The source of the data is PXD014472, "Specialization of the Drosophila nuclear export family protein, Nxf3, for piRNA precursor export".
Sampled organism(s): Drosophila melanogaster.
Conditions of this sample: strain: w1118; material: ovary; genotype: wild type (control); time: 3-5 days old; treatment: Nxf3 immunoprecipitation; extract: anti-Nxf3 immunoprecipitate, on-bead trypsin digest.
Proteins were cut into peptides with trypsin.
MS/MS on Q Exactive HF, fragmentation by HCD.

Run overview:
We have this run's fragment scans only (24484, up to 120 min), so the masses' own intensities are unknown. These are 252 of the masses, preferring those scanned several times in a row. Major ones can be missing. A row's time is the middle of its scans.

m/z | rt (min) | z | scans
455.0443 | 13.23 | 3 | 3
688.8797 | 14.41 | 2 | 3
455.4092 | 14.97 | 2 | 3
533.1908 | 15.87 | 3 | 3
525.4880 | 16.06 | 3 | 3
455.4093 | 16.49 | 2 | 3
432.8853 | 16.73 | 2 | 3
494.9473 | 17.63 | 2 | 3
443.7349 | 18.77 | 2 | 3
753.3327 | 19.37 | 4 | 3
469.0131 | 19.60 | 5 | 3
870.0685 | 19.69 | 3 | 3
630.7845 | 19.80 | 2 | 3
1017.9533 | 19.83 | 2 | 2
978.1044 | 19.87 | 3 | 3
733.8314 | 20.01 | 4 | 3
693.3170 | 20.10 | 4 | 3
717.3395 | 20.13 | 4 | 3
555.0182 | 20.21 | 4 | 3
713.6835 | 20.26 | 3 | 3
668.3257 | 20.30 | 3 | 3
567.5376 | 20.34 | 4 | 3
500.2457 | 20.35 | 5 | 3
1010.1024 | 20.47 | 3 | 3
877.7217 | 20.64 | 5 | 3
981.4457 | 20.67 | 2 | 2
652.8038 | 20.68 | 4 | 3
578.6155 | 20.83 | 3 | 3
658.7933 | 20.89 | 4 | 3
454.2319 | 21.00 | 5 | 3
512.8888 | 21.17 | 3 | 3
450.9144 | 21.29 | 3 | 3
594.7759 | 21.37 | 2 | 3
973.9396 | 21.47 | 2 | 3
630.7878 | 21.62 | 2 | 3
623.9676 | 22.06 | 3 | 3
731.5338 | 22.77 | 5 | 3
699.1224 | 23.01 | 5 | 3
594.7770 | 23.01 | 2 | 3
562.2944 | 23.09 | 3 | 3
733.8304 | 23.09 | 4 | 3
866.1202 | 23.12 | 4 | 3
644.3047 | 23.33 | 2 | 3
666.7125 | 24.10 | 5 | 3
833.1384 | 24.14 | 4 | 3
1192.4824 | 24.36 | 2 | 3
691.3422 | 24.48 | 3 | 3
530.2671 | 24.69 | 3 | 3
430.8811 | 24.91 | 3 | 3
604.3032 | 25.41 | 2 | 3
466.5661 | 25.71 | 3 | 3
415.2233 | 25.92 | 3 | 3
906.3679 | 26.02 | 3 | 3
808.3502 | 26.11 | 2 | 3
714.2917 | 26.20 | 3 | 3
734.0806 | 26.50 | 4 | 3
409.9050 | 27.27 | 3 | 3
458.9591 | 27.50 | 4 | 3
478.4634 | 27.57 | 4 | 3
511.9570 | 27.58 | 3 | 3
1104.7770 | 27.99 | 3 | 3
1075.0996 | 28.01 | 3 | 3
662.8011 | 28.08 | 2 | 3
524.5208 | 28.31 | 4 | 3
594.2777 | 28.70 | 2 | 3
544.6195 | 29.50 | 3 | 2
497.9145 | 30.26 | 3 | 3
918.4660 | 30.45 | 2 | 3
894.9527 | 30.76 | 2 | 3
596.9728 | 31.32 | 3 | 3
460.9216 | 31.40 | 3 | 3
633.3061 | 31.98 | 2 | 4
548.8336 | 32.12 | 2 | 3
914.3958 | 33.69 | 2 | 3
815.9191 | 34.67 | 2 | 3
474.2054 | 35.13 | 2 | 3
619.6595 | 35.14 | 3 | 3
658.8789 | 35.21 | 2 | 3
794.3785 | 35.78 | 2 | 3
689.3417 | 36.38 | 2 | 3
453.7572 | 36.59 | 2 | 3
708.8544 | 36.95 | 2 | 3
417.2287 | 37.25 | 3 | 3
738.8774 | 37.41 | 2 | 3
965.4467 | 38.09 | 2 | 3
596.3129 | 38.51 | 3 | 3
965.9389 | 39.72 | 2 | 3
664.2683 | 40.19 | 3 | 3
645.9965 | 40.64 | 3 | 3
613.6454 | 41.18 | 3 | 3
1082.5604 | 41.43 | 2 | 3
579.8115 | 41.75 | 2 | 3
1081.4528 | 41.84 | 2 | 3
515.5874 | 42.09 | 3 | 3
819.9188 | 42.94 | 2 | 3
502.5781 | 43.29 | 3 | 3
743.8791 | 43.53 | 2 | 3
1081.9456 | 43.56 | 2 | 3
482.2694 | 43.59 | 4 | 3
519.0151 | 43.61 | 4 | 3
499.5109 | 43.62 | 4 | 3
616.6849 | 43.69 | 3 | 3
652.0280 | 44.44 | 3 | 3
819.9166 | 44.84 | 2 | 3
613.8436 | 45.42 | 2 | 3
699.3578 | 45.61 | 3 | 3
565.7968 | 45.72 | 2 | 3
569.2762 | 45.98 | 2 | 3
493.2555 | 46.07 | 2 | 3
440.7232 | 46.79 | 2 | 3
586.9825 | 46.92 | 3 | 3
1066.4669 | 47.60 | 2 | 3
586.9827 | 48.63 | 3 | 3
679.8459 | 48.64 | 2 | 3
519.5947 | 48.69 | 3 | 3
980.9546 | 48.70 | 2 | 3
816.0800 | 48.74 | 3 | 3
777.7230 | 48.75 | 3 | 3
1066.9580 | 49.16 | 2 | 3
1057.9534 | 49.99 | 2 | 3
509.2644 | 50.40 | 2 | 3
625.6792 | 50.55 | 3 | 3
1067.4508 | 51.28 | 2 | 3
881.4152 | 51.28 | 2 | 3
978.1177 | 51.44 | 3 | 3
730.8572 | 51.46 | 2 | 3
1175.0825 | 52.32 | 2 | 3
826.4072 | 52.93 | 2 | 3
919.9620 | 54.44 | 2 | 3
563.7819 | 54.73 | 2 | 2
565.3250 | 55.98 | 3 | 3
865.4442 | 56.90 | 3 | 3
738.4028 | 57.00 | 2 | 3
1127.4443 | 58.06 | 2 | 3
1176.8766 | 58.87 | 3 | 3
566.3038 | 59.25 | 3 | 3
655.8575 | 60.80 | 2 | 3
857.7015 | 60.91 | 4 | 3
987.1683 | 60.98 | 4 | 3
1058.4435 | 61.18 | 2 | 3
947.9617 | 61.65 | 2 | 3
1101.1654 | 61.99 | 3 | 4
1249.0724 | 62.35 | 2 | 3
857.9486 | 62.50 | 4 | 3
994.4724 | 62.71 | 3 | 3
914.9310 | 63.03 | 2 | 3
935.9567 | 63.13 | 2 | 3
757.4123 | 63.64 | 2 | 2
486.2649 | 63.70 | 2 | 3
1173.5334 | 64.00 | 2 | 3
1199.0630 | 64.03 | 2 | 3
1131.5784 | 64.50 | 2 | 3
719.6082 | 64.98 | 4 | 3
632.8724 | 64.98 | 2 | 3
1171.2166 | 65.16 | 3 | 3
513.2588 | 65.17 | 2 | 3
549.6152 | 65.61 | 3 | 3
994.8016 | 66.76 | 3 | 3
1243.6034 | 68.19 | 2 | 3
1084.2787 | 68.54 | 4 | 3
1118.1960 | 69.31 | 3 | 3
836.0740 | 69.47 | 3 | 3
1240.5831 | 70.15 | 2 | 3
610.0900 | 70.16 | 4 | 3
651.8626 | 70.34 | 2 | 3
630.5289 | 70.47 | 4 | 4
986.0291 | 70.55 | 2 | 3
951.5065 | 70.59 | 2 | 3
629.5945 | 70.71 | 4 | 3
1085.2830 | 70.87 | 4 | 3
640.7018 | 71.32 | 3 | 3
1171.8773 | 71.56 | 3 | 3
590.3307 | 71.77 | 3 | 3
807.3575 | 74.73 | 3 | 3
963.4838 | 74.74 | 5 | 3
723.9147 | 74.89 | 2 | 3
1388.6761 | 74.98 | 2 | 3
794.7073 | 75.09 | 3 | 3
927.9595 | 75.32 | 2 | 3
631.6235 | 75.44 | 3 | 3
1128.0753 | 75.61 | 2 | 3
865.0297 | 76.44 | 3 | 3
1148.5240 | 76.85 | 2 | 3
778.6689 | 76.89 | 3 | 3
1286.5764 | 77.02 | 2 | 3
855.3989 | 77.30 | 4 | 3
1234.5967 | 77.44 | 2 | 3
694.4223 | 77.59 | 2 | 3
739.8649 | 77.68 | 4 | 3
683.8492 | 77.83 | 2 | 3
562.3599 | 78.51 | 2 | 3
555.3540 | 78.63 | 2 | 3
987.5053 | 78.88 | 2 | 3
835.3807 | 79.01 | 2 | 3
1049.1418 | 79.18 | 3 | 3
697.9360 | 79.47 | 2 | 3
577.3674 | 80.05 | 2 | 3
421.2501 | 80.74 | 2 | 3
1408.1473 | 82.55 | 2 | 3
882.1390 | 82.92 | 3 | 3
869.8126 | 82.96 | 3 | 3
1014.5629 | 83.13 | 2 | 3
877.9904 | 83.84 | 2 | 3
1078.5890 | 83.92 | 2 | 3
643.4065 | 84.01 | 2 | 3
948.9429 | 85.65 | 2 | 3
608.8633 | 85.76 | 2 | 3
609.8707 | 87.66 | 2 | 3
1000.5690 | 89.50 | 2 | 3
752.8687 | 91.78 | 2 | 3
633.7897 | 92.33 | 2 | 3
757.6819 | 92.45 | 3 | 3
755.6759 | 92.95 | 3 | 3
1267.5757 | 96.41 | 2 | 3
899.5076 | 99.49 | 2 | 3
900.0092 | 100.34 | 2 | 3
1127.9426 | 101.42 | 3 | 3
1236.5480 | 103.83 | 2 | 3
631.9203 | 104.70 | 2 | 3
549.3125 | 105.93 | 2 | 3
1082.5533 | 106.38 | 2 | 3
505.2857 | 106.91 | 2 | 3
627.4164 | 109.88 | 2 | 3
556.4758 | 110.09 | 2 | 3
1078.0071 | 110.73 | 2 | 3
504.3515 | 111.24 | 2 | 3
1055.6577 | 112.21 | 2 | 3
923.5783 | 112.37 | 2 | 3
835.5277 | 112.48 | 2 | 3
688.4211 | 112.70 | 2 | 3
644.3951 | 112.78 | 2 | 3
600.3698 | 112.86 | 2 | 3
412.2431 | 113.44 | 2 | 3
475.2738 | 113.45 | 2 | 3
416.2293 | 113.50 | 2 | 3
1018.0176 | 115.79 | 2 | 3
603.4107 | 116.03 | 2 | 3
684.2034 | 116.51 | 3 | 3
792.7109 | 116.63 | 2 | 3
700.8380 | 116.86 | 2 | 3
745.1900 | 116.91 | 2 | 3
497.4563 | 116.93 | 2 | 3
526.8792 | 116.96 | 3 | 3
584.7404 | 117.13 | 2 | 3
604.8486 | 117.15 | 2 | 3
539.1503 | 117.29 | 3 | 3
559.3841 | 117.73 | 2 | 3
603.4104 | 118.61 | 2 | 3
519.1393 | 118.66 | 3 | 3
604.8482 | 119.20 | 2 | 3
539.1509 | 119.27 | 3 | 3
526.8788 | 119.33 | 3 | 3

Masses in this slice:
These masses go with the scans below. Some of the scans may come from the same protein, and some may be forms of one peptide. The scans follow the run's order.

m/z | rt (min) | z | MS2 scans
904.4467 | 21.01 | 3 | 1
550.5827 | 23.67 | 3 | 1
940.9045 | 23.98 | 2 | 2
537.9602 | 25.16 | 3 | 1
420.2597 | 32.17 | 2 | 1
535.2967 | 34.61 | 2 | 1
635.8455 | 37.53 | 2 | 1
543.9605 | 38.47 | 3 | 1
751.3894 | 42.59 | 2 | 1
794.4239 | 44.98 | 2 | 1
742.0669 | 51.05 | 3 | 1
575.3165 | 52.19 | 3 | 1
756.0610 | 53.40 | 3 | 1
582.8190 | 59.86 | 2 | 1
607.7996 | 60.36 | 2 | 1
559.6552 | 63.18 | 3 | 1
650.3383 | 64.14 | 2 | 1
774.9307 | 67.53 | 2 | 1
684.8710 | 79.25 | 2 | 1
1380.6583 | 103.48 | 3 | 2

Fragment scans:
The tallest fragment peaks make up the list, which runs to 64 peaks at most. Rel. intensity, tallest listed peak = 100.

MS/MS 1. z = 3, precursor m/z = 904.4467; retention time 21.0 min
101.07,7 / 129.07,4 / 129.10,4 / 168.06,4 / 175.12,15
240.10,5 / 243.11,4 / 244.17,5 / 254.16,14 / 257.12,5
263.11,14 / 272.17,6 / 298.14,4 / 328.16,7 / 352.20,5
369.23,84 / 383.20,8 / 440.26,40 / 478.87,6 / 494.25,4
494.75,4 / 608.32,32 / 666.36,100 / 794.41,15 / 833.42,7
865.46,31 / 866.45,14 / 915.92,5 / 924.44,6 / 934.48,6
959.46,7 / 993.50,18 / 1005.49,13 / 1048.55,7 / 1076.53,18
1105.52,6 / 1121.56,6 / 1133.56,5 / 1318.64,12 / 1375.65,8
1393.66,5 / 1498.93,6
Peak assignments:
175.12,y1 +R
272.17,y2 +P
369.23,y3 +P
440.26,y4 +A
666.36,y6 +PE
794.41,y7 +Q
865.46,y8 +A
993.50,y9 +Q
1121.56,y10 +Q
1393.66,y13 +GSQ
254.16,b2 +RP
383.20,b3 +E
608.32,b5 +PQ
833.42,b7 +PQ
934.48,b8 +T
1005.49,b9 +A
1076.53,b10 +A
1133.56,b11 +G
1318.64,b13 +GQ
1375.65,b14 +G
959.46,b19^2
352.20,y3-NH3
494.25,b9-H2O^2
494.75,b9-NH3^2
1048.55,a10
129.07,int AG
243.11,int GGQ
257.12,int QQ
298.14,int PEA
328.16,int QQA
101.07,immonium Q
Top hit: RPEPQPQTAAGGQGSQQQAQPEAPPR (confident)
Source protein: non-specific serine/threonine protein kinase (msn, Q9W002)

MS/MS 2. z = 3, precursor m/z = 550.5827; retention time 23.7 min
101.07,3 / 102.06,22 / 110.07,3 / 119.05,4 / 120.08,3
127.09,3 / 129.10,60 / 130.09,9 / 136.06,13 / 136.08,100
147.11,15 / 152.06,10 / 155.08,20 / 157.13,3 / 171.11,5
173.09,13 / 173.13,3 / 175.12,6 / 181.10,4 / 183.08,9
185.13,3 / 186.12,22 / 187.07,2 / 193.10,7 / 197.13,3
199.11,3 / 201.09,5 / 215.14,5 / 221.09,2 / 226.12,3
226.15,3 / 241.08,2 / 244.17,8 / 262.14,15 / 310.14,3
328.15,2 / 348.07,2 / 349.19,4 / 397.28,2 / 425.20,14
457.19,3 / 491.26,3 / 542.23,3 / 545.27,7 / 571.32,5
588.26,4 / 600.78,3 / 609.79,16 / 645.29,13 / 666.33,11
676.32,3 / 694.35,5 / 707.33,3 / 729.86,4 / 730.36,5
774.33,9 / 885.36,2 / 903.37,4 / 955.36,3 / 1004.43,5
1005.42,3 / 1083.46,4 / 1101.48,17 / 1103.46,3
Peak assignments:
147.11,y1 +K
262.14,y2 +D
425.20,y3 +Y
588.26,y4 +Y
645.29,y5 +G
774.33,y6 +E
903.37,y7 +E
1004.43,y8 +T
1101.48,y9 +P
201.09,b2 +EA
129.10,y1-H2O
130.09,y1-NH3
885.36,y7-H2O
1083.46,y9-H2O
542.23,y9-H2O^2
183.08,b2-H2O
102.06,a1
173.09,a2
171.11,int PT-CO
181.10,int PT-H2O
186.12,int GK
187.07,int EG
193.10,int YG-CO
199.11,int PT
221.09,int YG
226.15,int KP
310.14,int PTE-H2O
328.15,int PTE
349.19,int YGK
457.19,int PTEE
136.08,immonium Y
Top hit: EAYGKPTEEGYYDK (confident)
Source protein: Phosphoacetylglucosamine mutase (nst, Q9VTZ4)

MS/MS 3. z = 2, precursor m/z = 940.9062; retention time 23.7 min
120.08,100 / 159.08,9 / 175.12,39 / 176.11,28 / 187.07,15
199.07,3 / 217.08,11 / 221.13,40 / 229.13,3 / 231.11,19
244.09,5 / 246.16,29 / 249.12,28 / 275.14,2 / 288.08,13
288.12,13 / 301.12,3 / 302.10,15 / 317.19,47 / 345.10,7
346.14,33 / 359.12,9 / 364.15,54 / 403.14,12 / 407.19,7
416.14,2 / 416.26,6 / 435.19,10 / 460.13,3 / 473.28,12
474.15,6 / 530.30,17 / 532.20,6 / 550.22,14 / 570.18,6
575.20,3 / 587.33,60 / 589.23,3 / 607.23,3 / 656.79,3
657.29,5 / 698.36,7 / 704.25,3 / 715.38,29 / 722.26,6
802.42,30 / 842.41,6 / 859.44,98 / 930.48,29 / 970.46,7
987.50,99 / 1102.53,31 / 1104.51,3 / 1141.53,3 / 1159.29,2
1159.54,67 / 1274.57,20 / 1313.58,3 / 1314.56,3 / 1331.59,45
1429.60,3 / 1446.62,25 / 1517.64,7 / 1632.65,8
Peak assignments:
175.12,y1 +R
246.16,y2 +A
317.19,y3 +A
416.26,y4 +V
473.28,y5 +G
530.30,y6 +G
587.33,y7 +G
715.38,y8 +Q
802.42,y9 +S
859.44,y10 +G
930.48,y11 +A
987.50,y12 +G
1102.53,y13 +N(+0.98)
1159.54,y14 +G
1274.57,y15 +N(+0.98)
1331.59,y16 +G
1446.62,y17 +D
249.12,b2 +FT
364.15,b3 +D
435.19,b4 +A
550.22,b5 +D
607.23,b6 +G
722.26,b7 +N(+0.98)
229.13,y2-NH3
698.36,y8-NH3
842.41,y10-NH3
970.46,y12-NH3
1141.53,y14-H2O
1313.58,y16-H2O
1314.56,y16-NH3
657.29,y16-H2O^2
1429.60,y17-NH3
231.11,b2-H2O
346.14,b3-H2O
532.20,b5-H2O
589.23,b6-H2O
704.25,b7-H2O
221.13,a2
407.19,a4
159.08,int DA-CO
187.07,int DA
199.07,int TD-H2O
217.08,int TD
244.09,int ADG
288.08,int DGN(+0.98)
288.12,int TDA
301.12,int GN(+0.98)GA
302.10,int DAD
345.10,int DGN(+0.98)G
359.12,int DADG
403.14,int TDAD
120.08,immonium F
Top hit: FTDADGN(+0.98)GN(+0.98)GAGSQGGGVAAR (confident)
Source protein: FI21236p1 (rump, Q9VHC7)

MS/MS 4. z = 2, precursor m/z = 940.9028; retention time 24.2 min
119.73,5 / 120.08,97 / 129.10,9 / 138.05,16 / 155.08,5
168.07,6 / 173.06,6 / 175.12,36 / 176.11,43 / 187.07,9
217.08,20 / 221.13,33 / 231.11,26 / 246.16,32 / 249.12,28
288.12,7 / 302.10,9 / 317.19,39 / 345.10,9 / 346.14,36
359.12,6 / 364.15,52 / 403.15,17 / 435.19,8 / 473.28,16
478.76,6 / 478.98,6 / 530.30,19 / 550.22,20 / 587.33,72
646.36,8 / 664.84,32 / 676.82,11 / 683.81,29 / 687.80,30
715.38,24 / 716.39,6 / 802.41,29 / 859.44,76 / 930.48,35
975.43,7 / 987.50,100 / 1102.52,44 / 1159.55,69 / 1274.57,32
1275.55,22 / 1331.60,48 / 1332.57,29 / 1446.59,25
Same precursor as scan 3. Shared peaks include scan 3's y9, y10, y11, y12, y13, y14, y15 and y16.
Peak assignments:
175.12,y1 +R
246.16,y2 +A
317.19,y3 +A
473.28,y5 +GV
530.30,y6 +G
587.33,y7 +G
715.38,y8 +Q
802.41,y9 +S
859.44,y10 +G
930.48,y11 +A
987.50,y12 +G
1102.52,y13 +N(+0.98)
1159.55,y14 +G
1274.57,y15 +N(+0.98)
1331.60,y16 +G
249.12,b2 +FT
364.15,b3 +D
435.19,b4 +A
550.22,b5 +D
231.11,b2-H2O
346.14,b3-H2O
221.13,a2
173.06,int DG
187.07,int DA
217.08,int TD
288.12,int TDA
302.10,int DAD
345.10,int DGN(+0.98)G
359.12,int DADG
403.15,int TDAD
120.08,immonium F
Top hit: FTDADGN(+0.98)GN(+0.98)GAGSQGGGVAAR (confident)
Source protein: FI21236p1 (rump, Q9VHC7)

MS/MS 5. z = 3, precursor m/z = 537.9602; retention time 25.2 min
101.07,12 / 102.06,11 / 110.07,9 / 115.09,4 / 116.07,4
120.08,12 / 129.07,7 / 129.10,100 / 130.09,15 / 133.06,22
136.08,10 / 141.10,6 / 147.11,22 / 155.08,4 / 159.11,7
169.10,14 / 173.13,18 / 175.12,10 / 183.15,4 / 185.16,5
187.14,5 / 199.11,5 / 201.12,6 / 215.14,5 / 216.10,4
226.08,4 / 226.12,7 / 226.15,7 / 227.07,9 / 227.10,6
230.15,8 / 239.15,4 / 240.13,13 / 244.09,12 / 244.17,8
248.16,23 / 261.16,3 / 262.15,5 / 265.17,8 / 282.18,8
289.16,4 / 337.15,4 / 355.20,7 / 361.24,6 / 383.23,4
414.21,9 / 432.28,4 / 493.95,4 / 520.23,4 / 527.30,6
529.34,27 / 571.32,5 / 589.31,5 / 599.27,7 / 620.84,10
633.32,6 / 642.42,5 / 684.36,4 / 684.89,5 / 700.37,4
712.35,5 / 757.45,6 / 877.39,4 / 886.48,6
Peak assignments:
147.11,y1 +K
248.16,y2 +T
361.24,y3 +I
432.28,y4 +A
529.34,y5 +P
265.17,y5^2
642.42,y6 +L
757.45,y7 +D
886.48,y8 +E
620.84,y11^2 +PEK
684.89,y12^2 +K
244.09,b2 +DQ
129.10,y1-H2O
130.09,y1-NH3
230.15,y2-H2O
116.07,y2-NH3^2
226.08,b2-H2O
227.07,b2-NH3
226.12,b4-H2O^2
216.10,a2
282.18,int LPA
355.20,int KPE
383.23,int PAIT
599.27,int PEKED
712.35,int PEKEDL
101.07,immonium Q
102.06,immonium E
Top hit: DQKPEKEDLPAITK (confident)
Source protein: Surfeit locus protein 6 homolog (Surf6, Q9VDS6)

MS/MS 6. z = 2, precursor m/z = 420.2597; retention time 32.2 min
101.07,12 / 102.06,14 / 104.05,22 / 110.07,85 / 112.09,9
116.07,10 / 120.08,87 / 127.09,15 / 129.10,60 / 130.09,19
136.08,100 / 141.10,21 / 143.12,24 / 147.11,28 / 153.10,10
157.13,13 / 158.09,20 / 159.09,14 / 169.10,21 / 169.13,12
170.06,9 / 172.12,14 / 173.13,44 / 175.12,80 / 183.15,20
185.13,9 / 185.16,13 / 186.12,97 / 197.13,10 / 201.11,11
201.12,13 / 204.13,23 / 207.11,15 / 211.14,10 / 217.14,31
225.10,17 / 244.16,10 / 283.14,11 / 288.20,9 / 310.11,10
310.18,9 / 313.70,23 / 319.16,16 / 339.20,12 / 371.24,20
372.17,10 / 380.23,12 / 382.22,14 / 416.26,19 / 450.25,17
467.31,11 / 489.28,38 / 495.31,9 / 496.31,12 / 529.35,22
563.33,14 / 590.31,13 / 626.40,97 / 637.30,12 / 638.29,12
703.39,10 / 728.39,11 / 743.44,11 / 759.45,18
Peak assignments:
175.12,y1 +R
288.20,y2 +L
416.26,y3 +Q
529.35,y4 +L
626.40,y5 +P
313.70,y5^2
158.09,y1-NH3
186.12,a2
339.20,int PLQ
101.07,immonium Q
112.09,immonium R-NH3
Top hit: NVPLQLR (probable)
Source protein: RRP15-like protein (CG3817, Q9VFE6)

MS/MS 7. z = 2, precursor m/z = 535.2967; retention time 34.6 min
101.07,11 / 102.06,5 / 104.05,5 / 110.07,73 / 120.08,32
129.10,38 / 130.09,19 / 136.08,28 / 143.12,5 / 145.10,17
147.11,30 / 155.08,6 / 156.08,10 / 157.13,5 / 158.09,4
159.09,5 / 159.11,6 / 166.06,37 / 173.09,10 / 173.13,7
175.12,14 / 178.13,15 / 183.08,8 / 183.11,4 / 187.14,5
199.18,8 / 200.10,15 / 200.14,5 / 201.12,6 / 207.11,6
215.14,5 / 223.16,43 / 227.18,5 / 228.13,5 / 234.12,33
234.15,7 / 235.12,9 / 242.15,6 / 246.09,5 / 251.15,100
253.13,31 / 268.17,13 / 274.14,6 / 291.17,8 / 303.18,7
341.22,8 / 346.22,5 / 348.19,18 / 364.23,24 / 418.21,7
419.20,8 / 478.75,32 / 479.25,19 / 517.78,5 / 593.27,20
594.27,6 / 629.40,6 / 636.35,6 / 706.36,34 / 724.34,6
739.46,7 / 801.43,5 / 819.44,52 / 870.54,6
Peak assignments: nothing assigned
Top hit: unidentified

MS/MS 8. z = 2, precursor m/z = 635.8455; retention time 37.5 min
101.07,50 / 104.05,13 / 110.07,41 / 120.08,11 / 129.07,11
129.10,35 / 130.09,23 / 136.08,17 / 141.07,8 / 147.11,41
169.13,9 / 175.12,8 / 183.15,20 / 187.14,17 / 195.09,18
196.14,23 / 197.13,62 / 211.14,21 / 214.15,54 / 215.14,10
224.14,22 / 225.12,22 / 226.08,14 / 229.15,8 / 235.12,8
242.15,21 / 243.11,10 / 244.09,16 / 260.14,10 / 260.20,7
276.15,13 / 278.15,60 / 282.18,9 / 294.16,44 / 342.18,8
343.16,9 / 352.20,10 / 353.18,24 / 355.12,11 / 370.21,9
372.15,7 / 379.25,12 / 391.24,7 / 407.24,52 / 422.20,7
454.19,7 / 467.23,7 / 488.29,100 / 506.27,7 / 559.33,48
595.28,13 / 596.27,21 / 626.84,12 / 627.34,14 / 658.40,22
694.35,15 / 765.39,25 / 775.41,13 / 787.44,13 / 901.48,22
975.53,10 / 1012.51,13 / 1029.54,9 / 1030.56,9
Peak assignments:
147.11,y1 +K
278.15,y2 +M
391.24,y3 +I
488.29,y4 +P
559.33,y5 +A
658.40,y6 +V
787.44,y7 +E
901.48,y8 +N
1029.54,y9 +Q
242.15,b2 +QL
370.21,b3 +Q
129.10,y1-H2O
130.09,y1-NH3
260.14,y2-H2O
1012.51,y9-NH3
506.27,y9-H2O^2
224.14,b2-H2O
225.12,b2-NH3
352.20,b3-H2O
353.18,b3-NH3
467.23,b4-NH3
595.28,b5-H2O
596.27,b5-NH3
694.35,b6-H2O
765.39,b7-H2O
975.53,b9-H2O
101.07,a1
214.15,a2
626.84,precursor-H2O^2
183.15,int PI-CO
211.14,int PI
226.08,int NE-H2O
243.11,int QN
244.09,int NE
282.18,int API
342.18,int PIM
372.15,int QNE
104.05,immonium M
627.34,precursor-H2O^2 iso1
Top hit: QLQNEVAPIMK (confident)
Source protein: Eukaryotic translation initiation factor 3 subunit E (eIF3e, O77410)

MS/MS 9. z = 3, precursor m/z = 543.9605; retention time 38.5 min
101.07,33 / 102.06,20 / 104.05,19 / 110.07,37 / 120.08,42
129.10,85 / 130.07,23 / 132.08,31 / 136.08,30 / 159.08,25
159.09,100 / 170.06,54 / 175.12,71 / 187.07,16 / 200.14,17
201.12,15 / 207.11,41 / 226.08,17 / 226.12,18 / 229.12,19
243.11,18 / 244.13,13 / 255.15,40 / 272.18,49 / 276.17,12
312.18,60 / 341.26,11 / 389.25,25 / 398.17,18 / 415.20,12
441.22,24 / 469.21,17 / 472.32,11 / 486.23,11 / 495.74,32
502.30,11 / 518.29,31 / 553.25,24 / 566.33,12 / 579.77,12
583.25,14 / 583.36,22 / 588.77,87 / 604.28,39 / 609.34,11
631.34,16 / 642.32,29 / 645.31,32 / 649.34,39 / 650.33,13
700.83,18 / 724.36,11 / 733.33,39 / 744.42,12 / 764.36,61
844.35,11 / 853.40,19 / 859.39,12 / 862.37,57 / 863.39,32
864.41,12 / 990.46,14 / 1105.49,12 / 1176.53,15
Peak assignments:
175.12,y1 +R
276.17,y2 +T
389.25,y3 +L
518.29,y4 +E
649.34,y5 +M
764.36,y6 +D
645.31,y11^2
341.26,b3 +KLV
583.36,b5 +NQ
566.33,b5-NH3
101.07,immonium Q
102.06,immonium E
104.05,immonium M
Top hit: KLVNQPSVDMELTR (confident)
Source protein: Isochorismatase domain-containing protein 1 (Dmel\CG3663, Q9W127)
Probably mixed in: IRNEEIQIEVVER, charge 3, m/z 542.97; its peaks: y4 502.30, y5 631.34, b5 642.32, y6 744.42

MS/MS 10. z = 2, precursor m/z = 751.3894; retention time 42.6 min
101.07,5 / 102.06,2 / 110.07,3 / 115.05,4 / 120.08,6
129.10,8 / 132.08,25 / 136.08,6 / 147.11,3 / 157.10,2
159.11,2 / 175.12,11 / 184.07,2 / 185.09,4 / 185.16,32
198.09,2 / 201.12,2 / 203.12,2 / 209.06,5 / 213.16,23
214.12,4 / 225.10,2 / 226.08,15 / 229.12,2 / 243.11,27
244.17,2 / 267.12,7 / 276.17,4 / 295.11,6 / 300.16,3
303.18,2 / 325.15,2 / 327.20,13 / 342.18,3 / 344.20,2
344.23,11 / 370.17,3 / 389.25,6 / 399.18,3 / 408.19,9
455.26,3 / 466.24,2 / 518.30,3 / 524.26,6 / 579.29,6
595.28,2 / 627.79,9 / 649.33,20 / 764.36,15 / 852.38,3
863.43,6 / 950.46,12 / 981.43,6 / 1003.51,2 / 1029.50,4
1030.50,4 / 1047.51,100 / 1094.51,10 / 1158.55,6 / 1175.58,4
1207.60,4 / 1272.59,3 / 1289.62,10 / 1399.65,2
Against scan 9, this peptide measures about 128.10 Da lighter. Recurring here: that scan's y1, y2, y3, y4, y5 and y6. Moved by the same mass: scan 9's b3 to 213.16 (b2 here), b5 to 455.26 (b4 here).
Peak assignments:
175.12,y1 +R
276.17,y2 +T
389.25,y3 +L
518.30,y4 +E
649.33,y5 +M
764.36,y6 +D
863.43,y7 +V
950.46,y8 +S
1047.51,y9 +P
524.26,y9^2
1175.58,y10 +Q
1289.62,y11 +N
213.16,b2 +LV
327.20,b3 +N
455.26,b4 +Q
1029.50,y9-H2O
1030.50,y9-NH3
1158.55,y10-NH3
579.29,y10-H2O^2
1272.59,y11-NH3
185.16,a2
157.10,int PS-CO
185.09,int PS
214.12,int VN
243.11,int NQ
342.18,int VNQ
399.18,int PSVD
101.07,immonium Q
102.06,immonium E
Top hit: LVNQPSVDMELTR (confident)
Source protein: Isochorismatase domain-containing protein 1 (Dmel\CG3663, Q9W127)

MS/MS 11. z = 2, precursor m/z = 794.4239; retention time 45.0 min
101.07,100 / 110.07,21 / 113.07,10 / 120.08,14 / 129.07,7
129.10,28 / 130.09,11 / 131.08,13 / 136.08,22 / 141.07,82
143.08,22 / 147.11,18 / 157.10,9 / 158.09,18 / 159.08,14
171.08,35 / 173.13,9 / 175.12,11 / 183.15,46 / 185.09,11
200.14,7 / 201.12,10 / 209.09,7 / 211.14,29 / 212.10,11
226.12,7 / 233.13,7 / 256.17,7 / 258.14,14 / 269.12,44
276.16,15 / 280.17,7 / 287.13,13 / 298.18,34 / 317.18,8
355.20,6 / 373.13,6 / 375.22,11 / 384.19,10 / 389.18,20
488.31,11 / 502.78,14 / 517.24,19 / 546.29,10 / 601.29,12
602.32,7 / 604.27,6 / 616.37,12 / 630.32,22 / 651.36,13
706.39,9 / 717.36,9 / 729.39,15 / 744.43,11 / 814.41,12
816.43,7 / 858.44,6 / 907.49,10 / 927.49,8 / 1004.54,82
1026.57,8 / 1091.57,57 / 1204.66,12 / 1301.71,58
Peak assignments:
147.11,y1 +K
276.16,y2 +E
375.22,y3 +V
488.31,y4 +L
616.37,y5 +Q
744.43,y6 +Q
907.49,y7 +Y
1004.54,y8 +P
502.78,y8^2
1091.57,y9 +S
546.29,y9^2
1204.66,y10 +L
1301.71,y11 +P
651.36,y11^2
159.08,b2 +GT
287.13,b3 +Q
384.19,b4 +P
129.10,y1-H2O
130.09,y1-NH3
258.14,y2-H2O
706.39,y12-H2O^2
141.07,b2-H2O
269.12,b3-H2O
131.08,a2
157.10,int SP-CO
173.13,int LS-CO
183.15,int PL-CO
185.09,int SP
201.12,int LS
211.14,int PL
226.12,int QP
280.17,int PLS-H2O
298.18,int PLS
389.18,int PYQ
517.24,int PYQQ
630.32,int PYQQL
729.39,int PYQQLV
101.07,immonium Q
136.08,immonium Y
Top hit: GTQPLSPYQQLVEK (confident)
Source protein: Eukaryotic translation initiation factor 3 subunit E (eIF3e, O77410)

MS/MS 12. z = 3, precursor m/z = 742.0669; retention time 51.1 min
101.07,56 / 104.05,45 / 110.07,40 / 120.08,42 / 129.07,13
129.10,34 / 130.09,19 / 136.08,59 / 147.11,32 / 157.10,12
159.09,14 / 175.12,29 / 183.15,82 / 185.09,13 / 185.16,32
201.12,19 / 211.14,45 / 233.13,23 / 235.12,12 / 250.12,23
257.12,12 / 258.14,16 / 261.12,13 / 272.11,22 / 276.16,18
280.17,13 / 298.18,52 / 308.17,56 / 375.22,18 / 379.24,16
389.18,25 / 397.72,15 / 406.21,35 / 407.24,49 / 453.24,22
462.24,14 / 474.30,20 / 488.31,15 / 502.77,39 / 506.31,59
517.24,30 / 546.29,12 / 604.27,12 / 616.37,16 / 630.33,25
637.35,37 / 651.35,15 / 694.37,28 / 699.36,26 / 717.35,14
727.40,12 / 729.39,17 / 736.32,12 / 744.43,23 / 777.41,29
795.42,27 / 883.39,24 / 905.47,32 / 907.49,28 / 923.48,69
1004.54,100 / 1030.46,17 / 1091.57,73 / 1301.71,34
Relative to scan 11, the neutral mass is about 636.35 Da heavier. Recurring here: that scan's y5, y6, y7, y8, y8^2, y9, y9^2 and y11. Shifted by that mass: scan 11's b2 to 795.42 (b8 here), b3 to 923.48 (b9 here).
Peak assignments:
147.11,y1 +K
276.16,y2 +E
375.22,y3 +V
488.31,y4 +L
616.37,y5 +Q
744.43,y6 +Q
907.49,y7 +Y
1004.54,y8 +P
502.77,y8^2
1091.57,y9 +S
546.29,y9^2
1301.71,y11 +PL
308.17,b3 +LGH
407.24,b4 +V
506.31,b5 +V
637.35,b6 +M
694.37,b7 +G
795.42,b8 +T
923.48,b9 +Q
462.24,b9^2
129.10,y1-H2O
130.09,y1-NH3
258.14,y2-H2O
727.40,y6-NH3
777.41,b8-H2O
905.47,b9-H2O
453.24,b9-H2O^2
379.24,a4
157.10,int SP-CO
183.15,int PL-CO
185.09,int SP
201.12,int LS
211.14,int PL
233.13,int PY-CO
257.12,int QQ
261.12,int PY
280.17,int PLS-H2O
298.18,int PLS
517.24,int PYQQ
630.33,int PYQQL
729.39,int PYQQLV
101.07,immonium Q
104.05,immonium M
110.07,immonium H
136.08,immonium Y
Top hit: LGHVVMGTQPLSPYQQLVEK (confident)
Source protein: Eukaryotic translation initiation factor 3 subunit E (eIF3e, O77410)

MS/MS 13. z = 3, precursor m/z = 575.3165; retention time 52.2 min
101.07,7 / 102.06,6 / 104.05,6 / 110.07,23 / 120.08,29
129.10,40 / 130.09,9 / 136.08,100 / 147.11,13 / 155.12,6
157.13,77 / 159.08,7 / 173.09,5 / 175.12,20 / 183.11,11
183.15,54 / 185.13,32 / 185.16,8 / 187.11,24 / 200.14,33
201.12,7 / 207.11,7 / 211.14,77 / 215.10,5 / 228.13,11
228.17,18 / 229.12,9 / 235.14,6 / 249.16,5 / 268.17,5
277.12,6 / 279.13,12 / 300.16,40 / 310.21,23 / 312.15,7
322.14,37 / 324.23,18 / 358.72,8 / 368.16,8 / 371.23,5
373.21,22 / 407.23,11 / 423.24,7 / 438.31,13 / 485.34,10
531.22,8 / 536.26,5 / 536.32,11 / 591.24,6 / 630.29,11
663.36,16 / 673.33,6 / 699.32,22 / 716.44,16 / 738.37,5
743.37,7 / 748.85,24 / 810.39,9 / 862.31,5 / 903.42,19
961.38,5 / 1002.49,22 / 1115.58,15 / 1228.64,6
Peak assignments:
147.11,y1 +K
373.21,y3 +PE
187.11,y3^2
673.33,y5 +HY
903.42,y7 +TE
1002.49,y8 +V
1115.58,y9 +I
663.36,y11^2 +PL
185.13,b2 +AL
300.16,b3 +D
129.10,y1-H2O
130.09,y1-NH3
157.13,a2
310.21,int VPL
312.15,int DVP
324.23,int PLI
368.16,int TEH
531.22,int TEHY
102.06,immonium E
110.07,immonium H
136.08,immonium Y
Top hit: ALDVPLIVTEHYPEK (confident)
Source protein: Isochorismatase domain-containing protein 1 (Dmel\CG3663, Q9W127)

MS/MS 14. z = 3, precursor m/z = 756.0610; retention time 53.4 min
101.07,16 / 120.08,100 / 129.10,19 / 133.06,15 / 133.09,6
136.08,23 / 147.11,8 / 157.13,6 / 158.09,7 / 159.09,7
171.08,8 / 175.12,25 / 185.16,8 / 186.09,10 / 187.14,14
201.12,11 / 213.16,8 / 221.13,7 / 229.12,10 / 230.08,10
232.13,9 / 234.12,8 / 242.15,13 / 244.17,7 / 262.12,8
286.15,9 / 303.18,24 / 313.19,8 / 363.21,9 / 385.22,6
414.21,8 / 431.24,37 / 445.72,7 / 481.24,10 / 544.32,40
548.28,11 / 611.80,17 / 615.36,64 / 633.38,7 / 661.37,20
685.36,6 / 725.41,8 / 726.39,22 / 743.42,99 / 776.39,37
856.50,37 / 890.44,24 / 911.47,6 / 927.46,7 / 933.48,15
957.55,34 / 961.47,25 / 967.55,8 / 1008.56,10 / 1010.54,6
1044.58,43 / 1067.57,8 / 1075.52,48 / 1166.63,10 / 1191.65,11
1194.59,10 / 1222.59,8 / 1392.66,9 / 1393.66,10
Peak assignments:
175.12,y1 +R
303.18,y2 +Q
431.24,y3 +Q
544.32,y4 +L
615.36,y5 +A
743.42,y6 +Q
856.50,y7 +I
957.55,y8 +T
1044.58,y9 +S
1191.65,y10 +F
385.22,b3 +LRD
548.28,b4 +Y
661.37,b5 +I
776.39,b6 +D
890.44,b7 +N
445.72,b7^2
961.47,b8 +A
481.24,b8^2
1075.52,b9 +N
1222.59,b10 +F
611.80,b10^2
158.09,y1-NH3
286.15,y2-NH3
414.21,y3-NH3
726.39,y6-NH3
1392.66,b12-H2O
933.48,a8
1194.59,a10
186.09,int NA
201.12,int ID-CO
229.12,int ID
230.08,int DN
234.12,int NF-CO
242.15,int IQ
262.12,int NF
313.19,int IQA
101.07,immonium Q
120.08,immonium F
136.08,immonium Y
1393.66,b12-H2O iso1
Top hit: LRDYIDNANFSTIQALQQR (confident)
Source protein: Eukaryotic translation initiation factor 3 subunit E (eIF3e, O77410)

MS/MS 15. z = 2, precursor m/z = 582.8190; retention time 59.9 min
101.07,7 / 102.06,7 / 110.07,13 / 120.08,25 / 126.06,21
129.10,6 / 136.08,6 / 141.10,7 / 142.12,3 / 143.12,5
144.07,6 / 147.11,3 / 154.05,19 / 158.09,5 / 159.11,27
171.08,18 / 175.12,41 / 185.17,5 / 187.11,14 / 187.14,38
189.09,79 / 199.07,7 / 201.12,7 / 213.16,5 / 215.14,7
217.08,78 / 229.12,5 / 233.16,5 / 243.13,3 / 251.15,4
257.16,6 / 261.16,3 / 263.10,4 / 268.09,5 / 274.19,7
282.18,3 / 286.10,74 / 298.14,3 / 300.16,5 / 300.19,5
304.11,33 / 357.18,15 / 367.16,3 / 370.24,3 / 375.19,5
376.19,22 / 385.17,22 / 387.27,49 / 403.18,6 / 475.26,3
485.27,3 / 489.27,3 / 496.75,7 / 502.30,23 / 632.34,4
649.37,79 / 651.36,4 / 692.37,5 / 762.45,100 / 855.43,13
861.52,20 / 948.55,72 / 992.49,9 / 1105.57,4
Peak assignments:
175.12,y1 +R
274.19,y2 +V
387.27,y3 +L
502.30,y4 +D
649.37,y5 +F
762.45,y6 +I
861.52,y7 +V
948.55,y8 +S
217.08,b2 +SE
304.11,b3 +S
403.18,b4 +V
158.09,y1-NH3
257.16,y2-NH3
370.24,y3-NH3
485.27,y4-NH3
632.34,y5-NH3
199.07,b2-H2O
286.10,b3-H2O
385.17,b4-H2O
189.09,a2
375.19,a4
159.11,int SV-CO
185.17,int VI-CO
187.11,int SV
201.12,int DL-CO
213.16,int VI
229.12,int DL
233.16,int IF-CO
261.16,int IF
263.10,int FD
282.18,int SVI-H2O
300.19,int SVI
376.19,int IFD
475.26,int VIFD
489.27,int IFDL
102.06,immonium E
120.08,immonium F
Top hit: SESVIFDLVR (confident)
Source protein: Isochorismatase domain-containing protein 1 (Dmel\CG3663, Q9W127)

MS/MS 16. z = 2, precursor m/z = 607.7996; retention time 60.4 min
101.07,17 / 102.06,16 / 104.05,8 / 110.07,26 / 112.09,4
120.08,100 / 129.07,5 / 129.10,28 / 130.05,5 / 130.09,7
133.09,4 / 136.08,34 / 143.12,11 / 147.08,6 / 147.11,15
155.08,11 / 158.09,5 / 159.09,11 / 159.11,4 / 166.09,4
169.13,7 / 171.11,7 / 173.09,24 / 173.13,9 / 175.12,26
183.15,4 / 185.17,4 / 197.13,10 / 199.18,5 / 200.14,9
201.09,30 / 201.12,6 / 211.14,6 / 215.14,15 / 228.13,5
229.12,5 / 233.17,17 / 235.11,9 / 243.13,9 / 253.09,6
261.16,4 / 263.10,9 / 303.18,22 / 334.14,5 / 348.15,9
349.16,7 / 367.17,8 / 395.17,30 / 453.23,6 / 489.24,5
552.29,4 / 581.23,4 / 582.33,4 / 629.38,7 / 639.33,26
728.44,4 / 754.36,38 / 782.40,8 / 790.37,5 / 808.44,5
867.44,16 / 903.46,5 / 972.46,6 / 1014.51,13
Peak assignments:
175.12,y1 +R
453.23,y3 +MF
552.29,y4 +V
639.33,y5 +S
754.36,y6 +D
867.44,y7 +L
1014.51,y8 +F
201.09,b2 +AE
348.15,b3 +F
158.09,y1-NH3
173.09,a2
102.06,immonium E
104.05,immonium M
112.09,immonium R-NH3
120.08,immonium F
Top hit: AEFLDSVMFR (confident)
Source protein: Phosphoacetylglucosamine mutase (nst, Q9VTZ4)

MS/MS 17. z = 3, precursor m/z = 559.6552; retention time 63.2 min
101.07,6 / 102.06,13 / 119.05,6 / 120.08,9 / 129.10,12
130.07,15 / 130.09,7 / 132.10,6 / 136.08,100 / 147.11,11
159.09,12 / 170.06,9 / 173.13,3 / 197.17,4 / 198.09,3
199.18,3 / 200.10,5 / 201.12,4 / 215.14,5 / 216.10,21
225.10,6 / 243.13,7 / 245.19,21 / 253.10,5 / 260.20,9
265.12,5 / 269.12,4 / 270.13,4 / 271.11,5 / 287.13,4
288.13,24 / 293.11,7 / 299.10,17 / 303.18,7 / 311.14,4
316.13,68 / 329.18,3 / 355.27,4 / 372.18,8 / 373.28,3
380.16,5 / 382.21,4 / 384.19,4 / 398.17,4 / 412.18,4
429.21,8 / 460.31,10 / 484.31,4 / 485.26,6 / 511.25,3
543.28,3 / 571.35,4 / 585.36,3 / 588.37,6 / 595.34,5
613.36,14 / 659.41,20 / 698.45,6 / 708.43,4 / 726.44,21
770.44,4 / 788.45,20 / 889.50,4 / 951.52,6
Peak assignments:
147.11,y1 +K
260.20,y2 +I
373.28,y3 +L
460.31,y4 +S
588.37,y5 +Q
659.41,y6 +A
788.45,y7 +E
951.52,y8 +Y
355.27,b3 +KLL
484.31,b4 +E
613.36,b5 +E
726.44,b6 +L
889.50,b7 +Y
129.10,y1-H2O
130.09,y1-NH3
571.35,y5-NH3
770.44,y7-H2O
595.34,b5-H2O
708.43,b6-H2O
585.36,a5
698.45,a6
173.13,int SL-CO
200.10,int AQ
201.12,int SL
215.14,int LE-CO
243.13,int LE
265.12,int YE-CO
269.12,int AQS-H2O
287.13,int AQS
293.11,int YE
329.18,int QSL
372.18,int LEE
485.26,int LLEE
101.07,immonium Q
102.06,immonium E
136.08,immonium Y
Top hit: KLLEELYEAQSLIK (confident)
Source protein: Innexin inx4 (zpg, Q9VRX6)

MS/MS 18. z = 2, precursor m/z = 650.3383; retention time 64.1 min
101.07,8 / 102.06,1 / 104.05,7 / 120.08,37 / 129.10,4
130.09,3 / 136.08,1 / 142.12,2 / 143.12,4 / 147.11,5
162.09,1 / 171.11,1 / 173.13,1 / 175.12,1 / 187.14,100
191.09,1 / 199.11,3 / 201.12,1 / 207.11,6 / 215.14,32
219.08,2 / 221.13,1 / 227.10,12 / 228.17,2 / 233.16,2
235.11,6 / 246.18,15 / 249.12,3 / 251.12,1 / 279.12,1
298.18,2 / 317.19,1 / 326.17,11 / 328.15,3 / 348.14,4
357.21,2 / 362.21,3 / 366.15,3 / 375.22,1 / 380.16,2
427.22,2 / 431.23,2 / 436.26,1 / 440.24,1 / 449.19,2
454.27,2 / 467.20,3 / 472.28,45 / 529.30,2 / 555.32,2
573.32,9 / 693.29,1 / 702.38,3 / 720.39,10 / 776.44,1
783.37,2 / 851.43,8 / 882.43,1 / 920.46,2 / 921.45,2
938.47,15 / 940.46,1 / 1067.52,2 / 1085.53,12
Peak assignments:
147.11,y1 +K
246.18,y2 +V
375.22,y3 +E
472.28,y4 +P
573.32,y5 +T
720.39,y6 +F
851.43,y7 +M
938.47,y8 +S
1085.53,y9 +F
215.14,b2 +TL
362.21,b3 +F
129.10,y1-H2O
130.09,y1-NH3
228.17,y2-H2O
357.21,y3-H2O
454.27,y4-H2O
555.32,y5-H2O
702.38,y6-H2O
920.46,y8-H2O
921.45,y8-NH3
1067.52,y9-H2O
431.23,b4-H2O
187.14,a2
171.11,int TP-CO
191.09,int SM-CO
199.11,int TP
207.11,int FS-CO
219.08,int SM
221.13,int FT-CO
227.10,int PE
235.11,int FS
249.12,int FT
251.12,int MF-CO
279.12,int MF
326.17,int PEV
328.15,int TPE
348.14,int FSM-H2O
366.15,int FSM
380.16,int MFT
427.22,int TPEV
467.20,int SMFT
102.06,immonium E
104.05,immonium M
120.08,immonium F
Top hit: TLFSMFTPEVK (confident)
Source protein: Isochorismatase domain-containing protein 1 (Dmel\CG3663, Q9W127)

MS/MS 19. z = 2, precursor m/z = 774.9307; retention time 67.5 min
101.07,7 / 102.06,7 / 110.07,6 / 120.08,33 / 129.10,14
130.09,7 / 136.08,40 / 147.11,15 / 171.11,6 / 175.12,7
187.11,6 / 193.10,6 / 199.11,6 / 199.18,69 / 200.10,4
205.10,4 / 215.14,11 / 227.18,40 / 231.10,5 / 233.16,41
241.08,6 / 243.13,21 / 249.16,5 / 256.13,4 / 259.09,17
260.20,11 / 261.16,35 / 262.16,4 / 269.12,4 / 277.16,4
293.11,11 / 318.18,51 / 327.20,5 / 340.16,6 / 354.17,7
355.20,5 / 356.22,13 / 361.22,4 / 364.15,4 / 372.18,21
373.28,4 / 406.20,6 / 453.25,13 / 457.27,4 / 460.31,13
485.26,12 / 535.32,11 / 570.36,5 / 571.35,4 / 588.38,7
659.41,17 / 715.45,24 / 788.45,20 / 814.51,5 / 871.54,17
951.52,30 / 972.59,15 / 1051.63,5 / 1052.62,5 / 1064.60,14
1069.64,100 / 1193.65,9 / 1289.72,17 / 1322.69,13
Against scan 17, the neutral mass is about 128.10 Da lighter. The peaks in common include scan 17's y1, y2, y3, y4, y5, y6, y7 and y8. Shifted by that mass: scan 17's b3 to 227.18 (b2 here), b4 to 356.22 (b3 here), b5 to 485.26 (b4 here).
Peak assignments:
147.11,y1 +K
260.20,y2 +I
373.28,y3 +L
460.31,y4 +S
588.38,y5 +Q
659.41,y6 +A
788.45,y7 +E
951.52,y8 +Y
1064.60,y9 +L
1193.65,y10 +E
1322.69,y11 +E
227.18,b2 +LL
356.22,b3 +E
485.26,b4 +E
129.10,y1-H2O
130.09,y1-NH3
570.36,y5-H2O
571.35,y5-NH3
199.18,a2
457.27,a4
354.17,int LEE-H2O
364.15,int YEA
372.18,int LEE
406.20,int ELY
101.07,immonium Q
102.06,immonium E
136.08,immonium Y
Top hit: LLEELYEAQSLIK (confident)
Source protein: Innexin inx4 (zpg, Q9VRX6)

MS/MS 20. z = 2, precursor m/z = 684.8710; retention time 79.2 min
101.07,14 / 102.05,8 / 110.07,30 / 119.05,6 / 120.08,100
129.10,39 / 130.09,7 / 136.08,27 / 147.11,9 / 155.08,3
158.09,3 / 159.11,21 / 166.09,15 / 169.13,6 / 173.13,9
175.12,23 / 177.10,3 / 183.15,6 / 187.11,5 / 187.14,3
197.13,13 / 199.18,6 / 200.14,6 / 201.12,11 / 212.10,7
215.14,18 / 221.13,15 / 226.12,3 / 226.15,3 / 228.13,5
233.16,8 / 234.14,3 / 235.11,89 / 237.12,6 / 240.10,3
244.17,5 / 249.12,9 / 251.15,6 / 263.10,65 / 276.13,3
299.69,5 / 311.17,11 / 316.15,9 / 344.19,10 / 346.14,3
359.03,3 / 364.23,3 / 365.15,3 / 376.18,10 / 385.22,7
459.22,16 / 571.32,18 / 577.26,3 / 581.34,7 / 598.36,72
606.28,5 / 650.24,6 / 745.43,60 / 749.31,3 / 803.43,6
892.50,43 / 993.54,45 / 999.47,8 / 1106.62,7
Peak assignments:
175.12,y1 +R
598.36,y5
299.69,y5^2
745.43,y6 +F
892.50,y7 +F
993.54,y8 +T
1106.62,y9 +L
263.10,b2 +DF
376.18,b3 +L
158.09,y1-NH3
385.22,y3-NH3
581.34,y5-NH3
459.22,b4-H2O
606.28,b5-H2O
235.11,a2
169.13,int PV-CO
187.14,int LT-CO
197.13,int PV
200.14,int NI-CO
215.14,int LT
221.13,int TF-CO
228.13,int NI
249.12,int TF
311.17,int PVN
344.19,int FPV
120.08,immonium F
Top hit: DFLTFFPVNIR (confident)
Source protein: RE13429p (CG10634, Q8IGW2)

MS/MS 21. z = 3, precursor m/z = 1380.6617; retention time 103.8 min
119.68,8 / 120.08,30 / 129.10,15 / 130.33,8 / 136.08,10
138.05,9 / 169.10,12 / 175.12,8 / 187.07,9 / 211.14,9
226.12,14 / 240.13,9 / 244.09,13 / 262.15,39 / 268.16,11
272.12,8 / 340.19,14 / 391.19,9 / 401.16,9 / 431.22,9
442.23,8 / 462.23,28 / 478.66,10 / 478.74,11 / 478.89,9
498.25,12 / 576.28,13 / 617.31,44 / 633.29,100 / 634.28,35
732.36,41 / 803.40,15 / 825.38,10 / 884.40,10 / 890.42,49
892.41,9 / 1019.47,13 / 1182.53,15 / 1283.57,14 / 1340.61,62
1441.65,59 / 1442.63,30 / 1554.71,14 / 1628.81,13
Peak assignments: nothing assigned
Top hit: unidentified

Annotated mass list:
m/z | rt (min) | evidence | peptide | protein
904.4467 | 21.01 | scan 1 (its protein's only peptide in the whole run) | RPEPQPQTAAGGQGSQQQAQPEAPPR | msn (rests on one peptide)
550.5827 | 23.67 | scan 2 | EAYGKPTEEGYYDK | nst
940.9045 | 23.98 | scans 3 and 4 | FTDADGN(+0.98)GN(+0.98)GAGSQGGGVAAR | rump
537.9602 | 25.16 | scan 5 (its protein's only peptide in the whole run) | DQKPEKEDLPAITK | Surf6 (rests on one peptide)
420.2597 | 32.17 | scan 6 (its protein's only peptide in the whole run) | NVPLQLR | CG3817 (rests on one peptide)
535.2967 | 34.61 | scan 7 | unassigned | -
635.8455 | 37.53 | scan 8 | QLQNEVAPIMK | eIF3e
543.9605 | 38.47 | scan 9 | KLVNQPSVDMELTR | Isochorismatase domain-containing protein 1 (Q9W127)
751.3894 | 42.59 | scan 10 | LVNQPSVDMELTR | Isochorismatase domain-containing protein 1 (Q9W127)
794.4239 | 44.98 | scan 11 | GTQPLSPYQQLVEK | eIF3e
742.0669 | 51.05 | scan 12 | LGHVVMGTQPLSPYQQLVEK | eIF3e
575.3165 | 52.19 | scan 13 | ALDVPLIVTEHYPEK | Isochorismatase domain-containing protein 1 (Q9W127)
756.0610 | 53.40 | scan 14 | LRDYIDNANFSTIQALQQR | eIF3e
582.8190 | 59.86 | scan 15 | SESVIFDLVR | Isochorismatase domain-containing protein 1 (Q9W127)
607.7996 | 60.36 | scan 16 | AEFLDSVMFR | nst
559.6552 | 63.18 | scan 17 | KLLEELYEAQSLIK | zpg
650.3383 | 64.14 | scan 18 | TLFSMFTPEVK | Isochorismatase domain-containing protein 1 (Q9W127)
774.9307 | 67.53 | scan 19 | LLEELYEAQSLIK | zpg
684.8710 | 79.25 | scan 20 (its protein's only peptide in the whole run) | DFLTFFPVNIR | RE13429p (Q8IGW2) (rests on one peptide)
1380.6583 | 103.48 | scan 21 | unassigned | -

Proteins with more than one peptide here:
- Scans 2 and 16: 2 peptides of Phosphoacetylglucosamine mutase (nst, Q9VTZ4). These scans cover residues 35-44 and 177-190 of its 549 residues.
- Scans 8, 11, 12 and 14: 4 peptides of Eukaryotic translation initiation factor 3 subunit E (eIF3e, O77410). These scans cover residues 84-94, 190-208 and 382-401 of its 435 residues.
- Scans 9, 10, 13, 15 and 18: 5 peptides of Isochorismatase domain-containing protein 1 (Dmel\CG3663, Q9W127). These scans cover residues 47-61, 81-91, 162-171 and 183-196 of its 208 residues.
- Scans 17 and 19: 2 peptides of Innexin inx4 (zpg, Q9VRX6). These scans cover residues 346-359 of its 367 residues.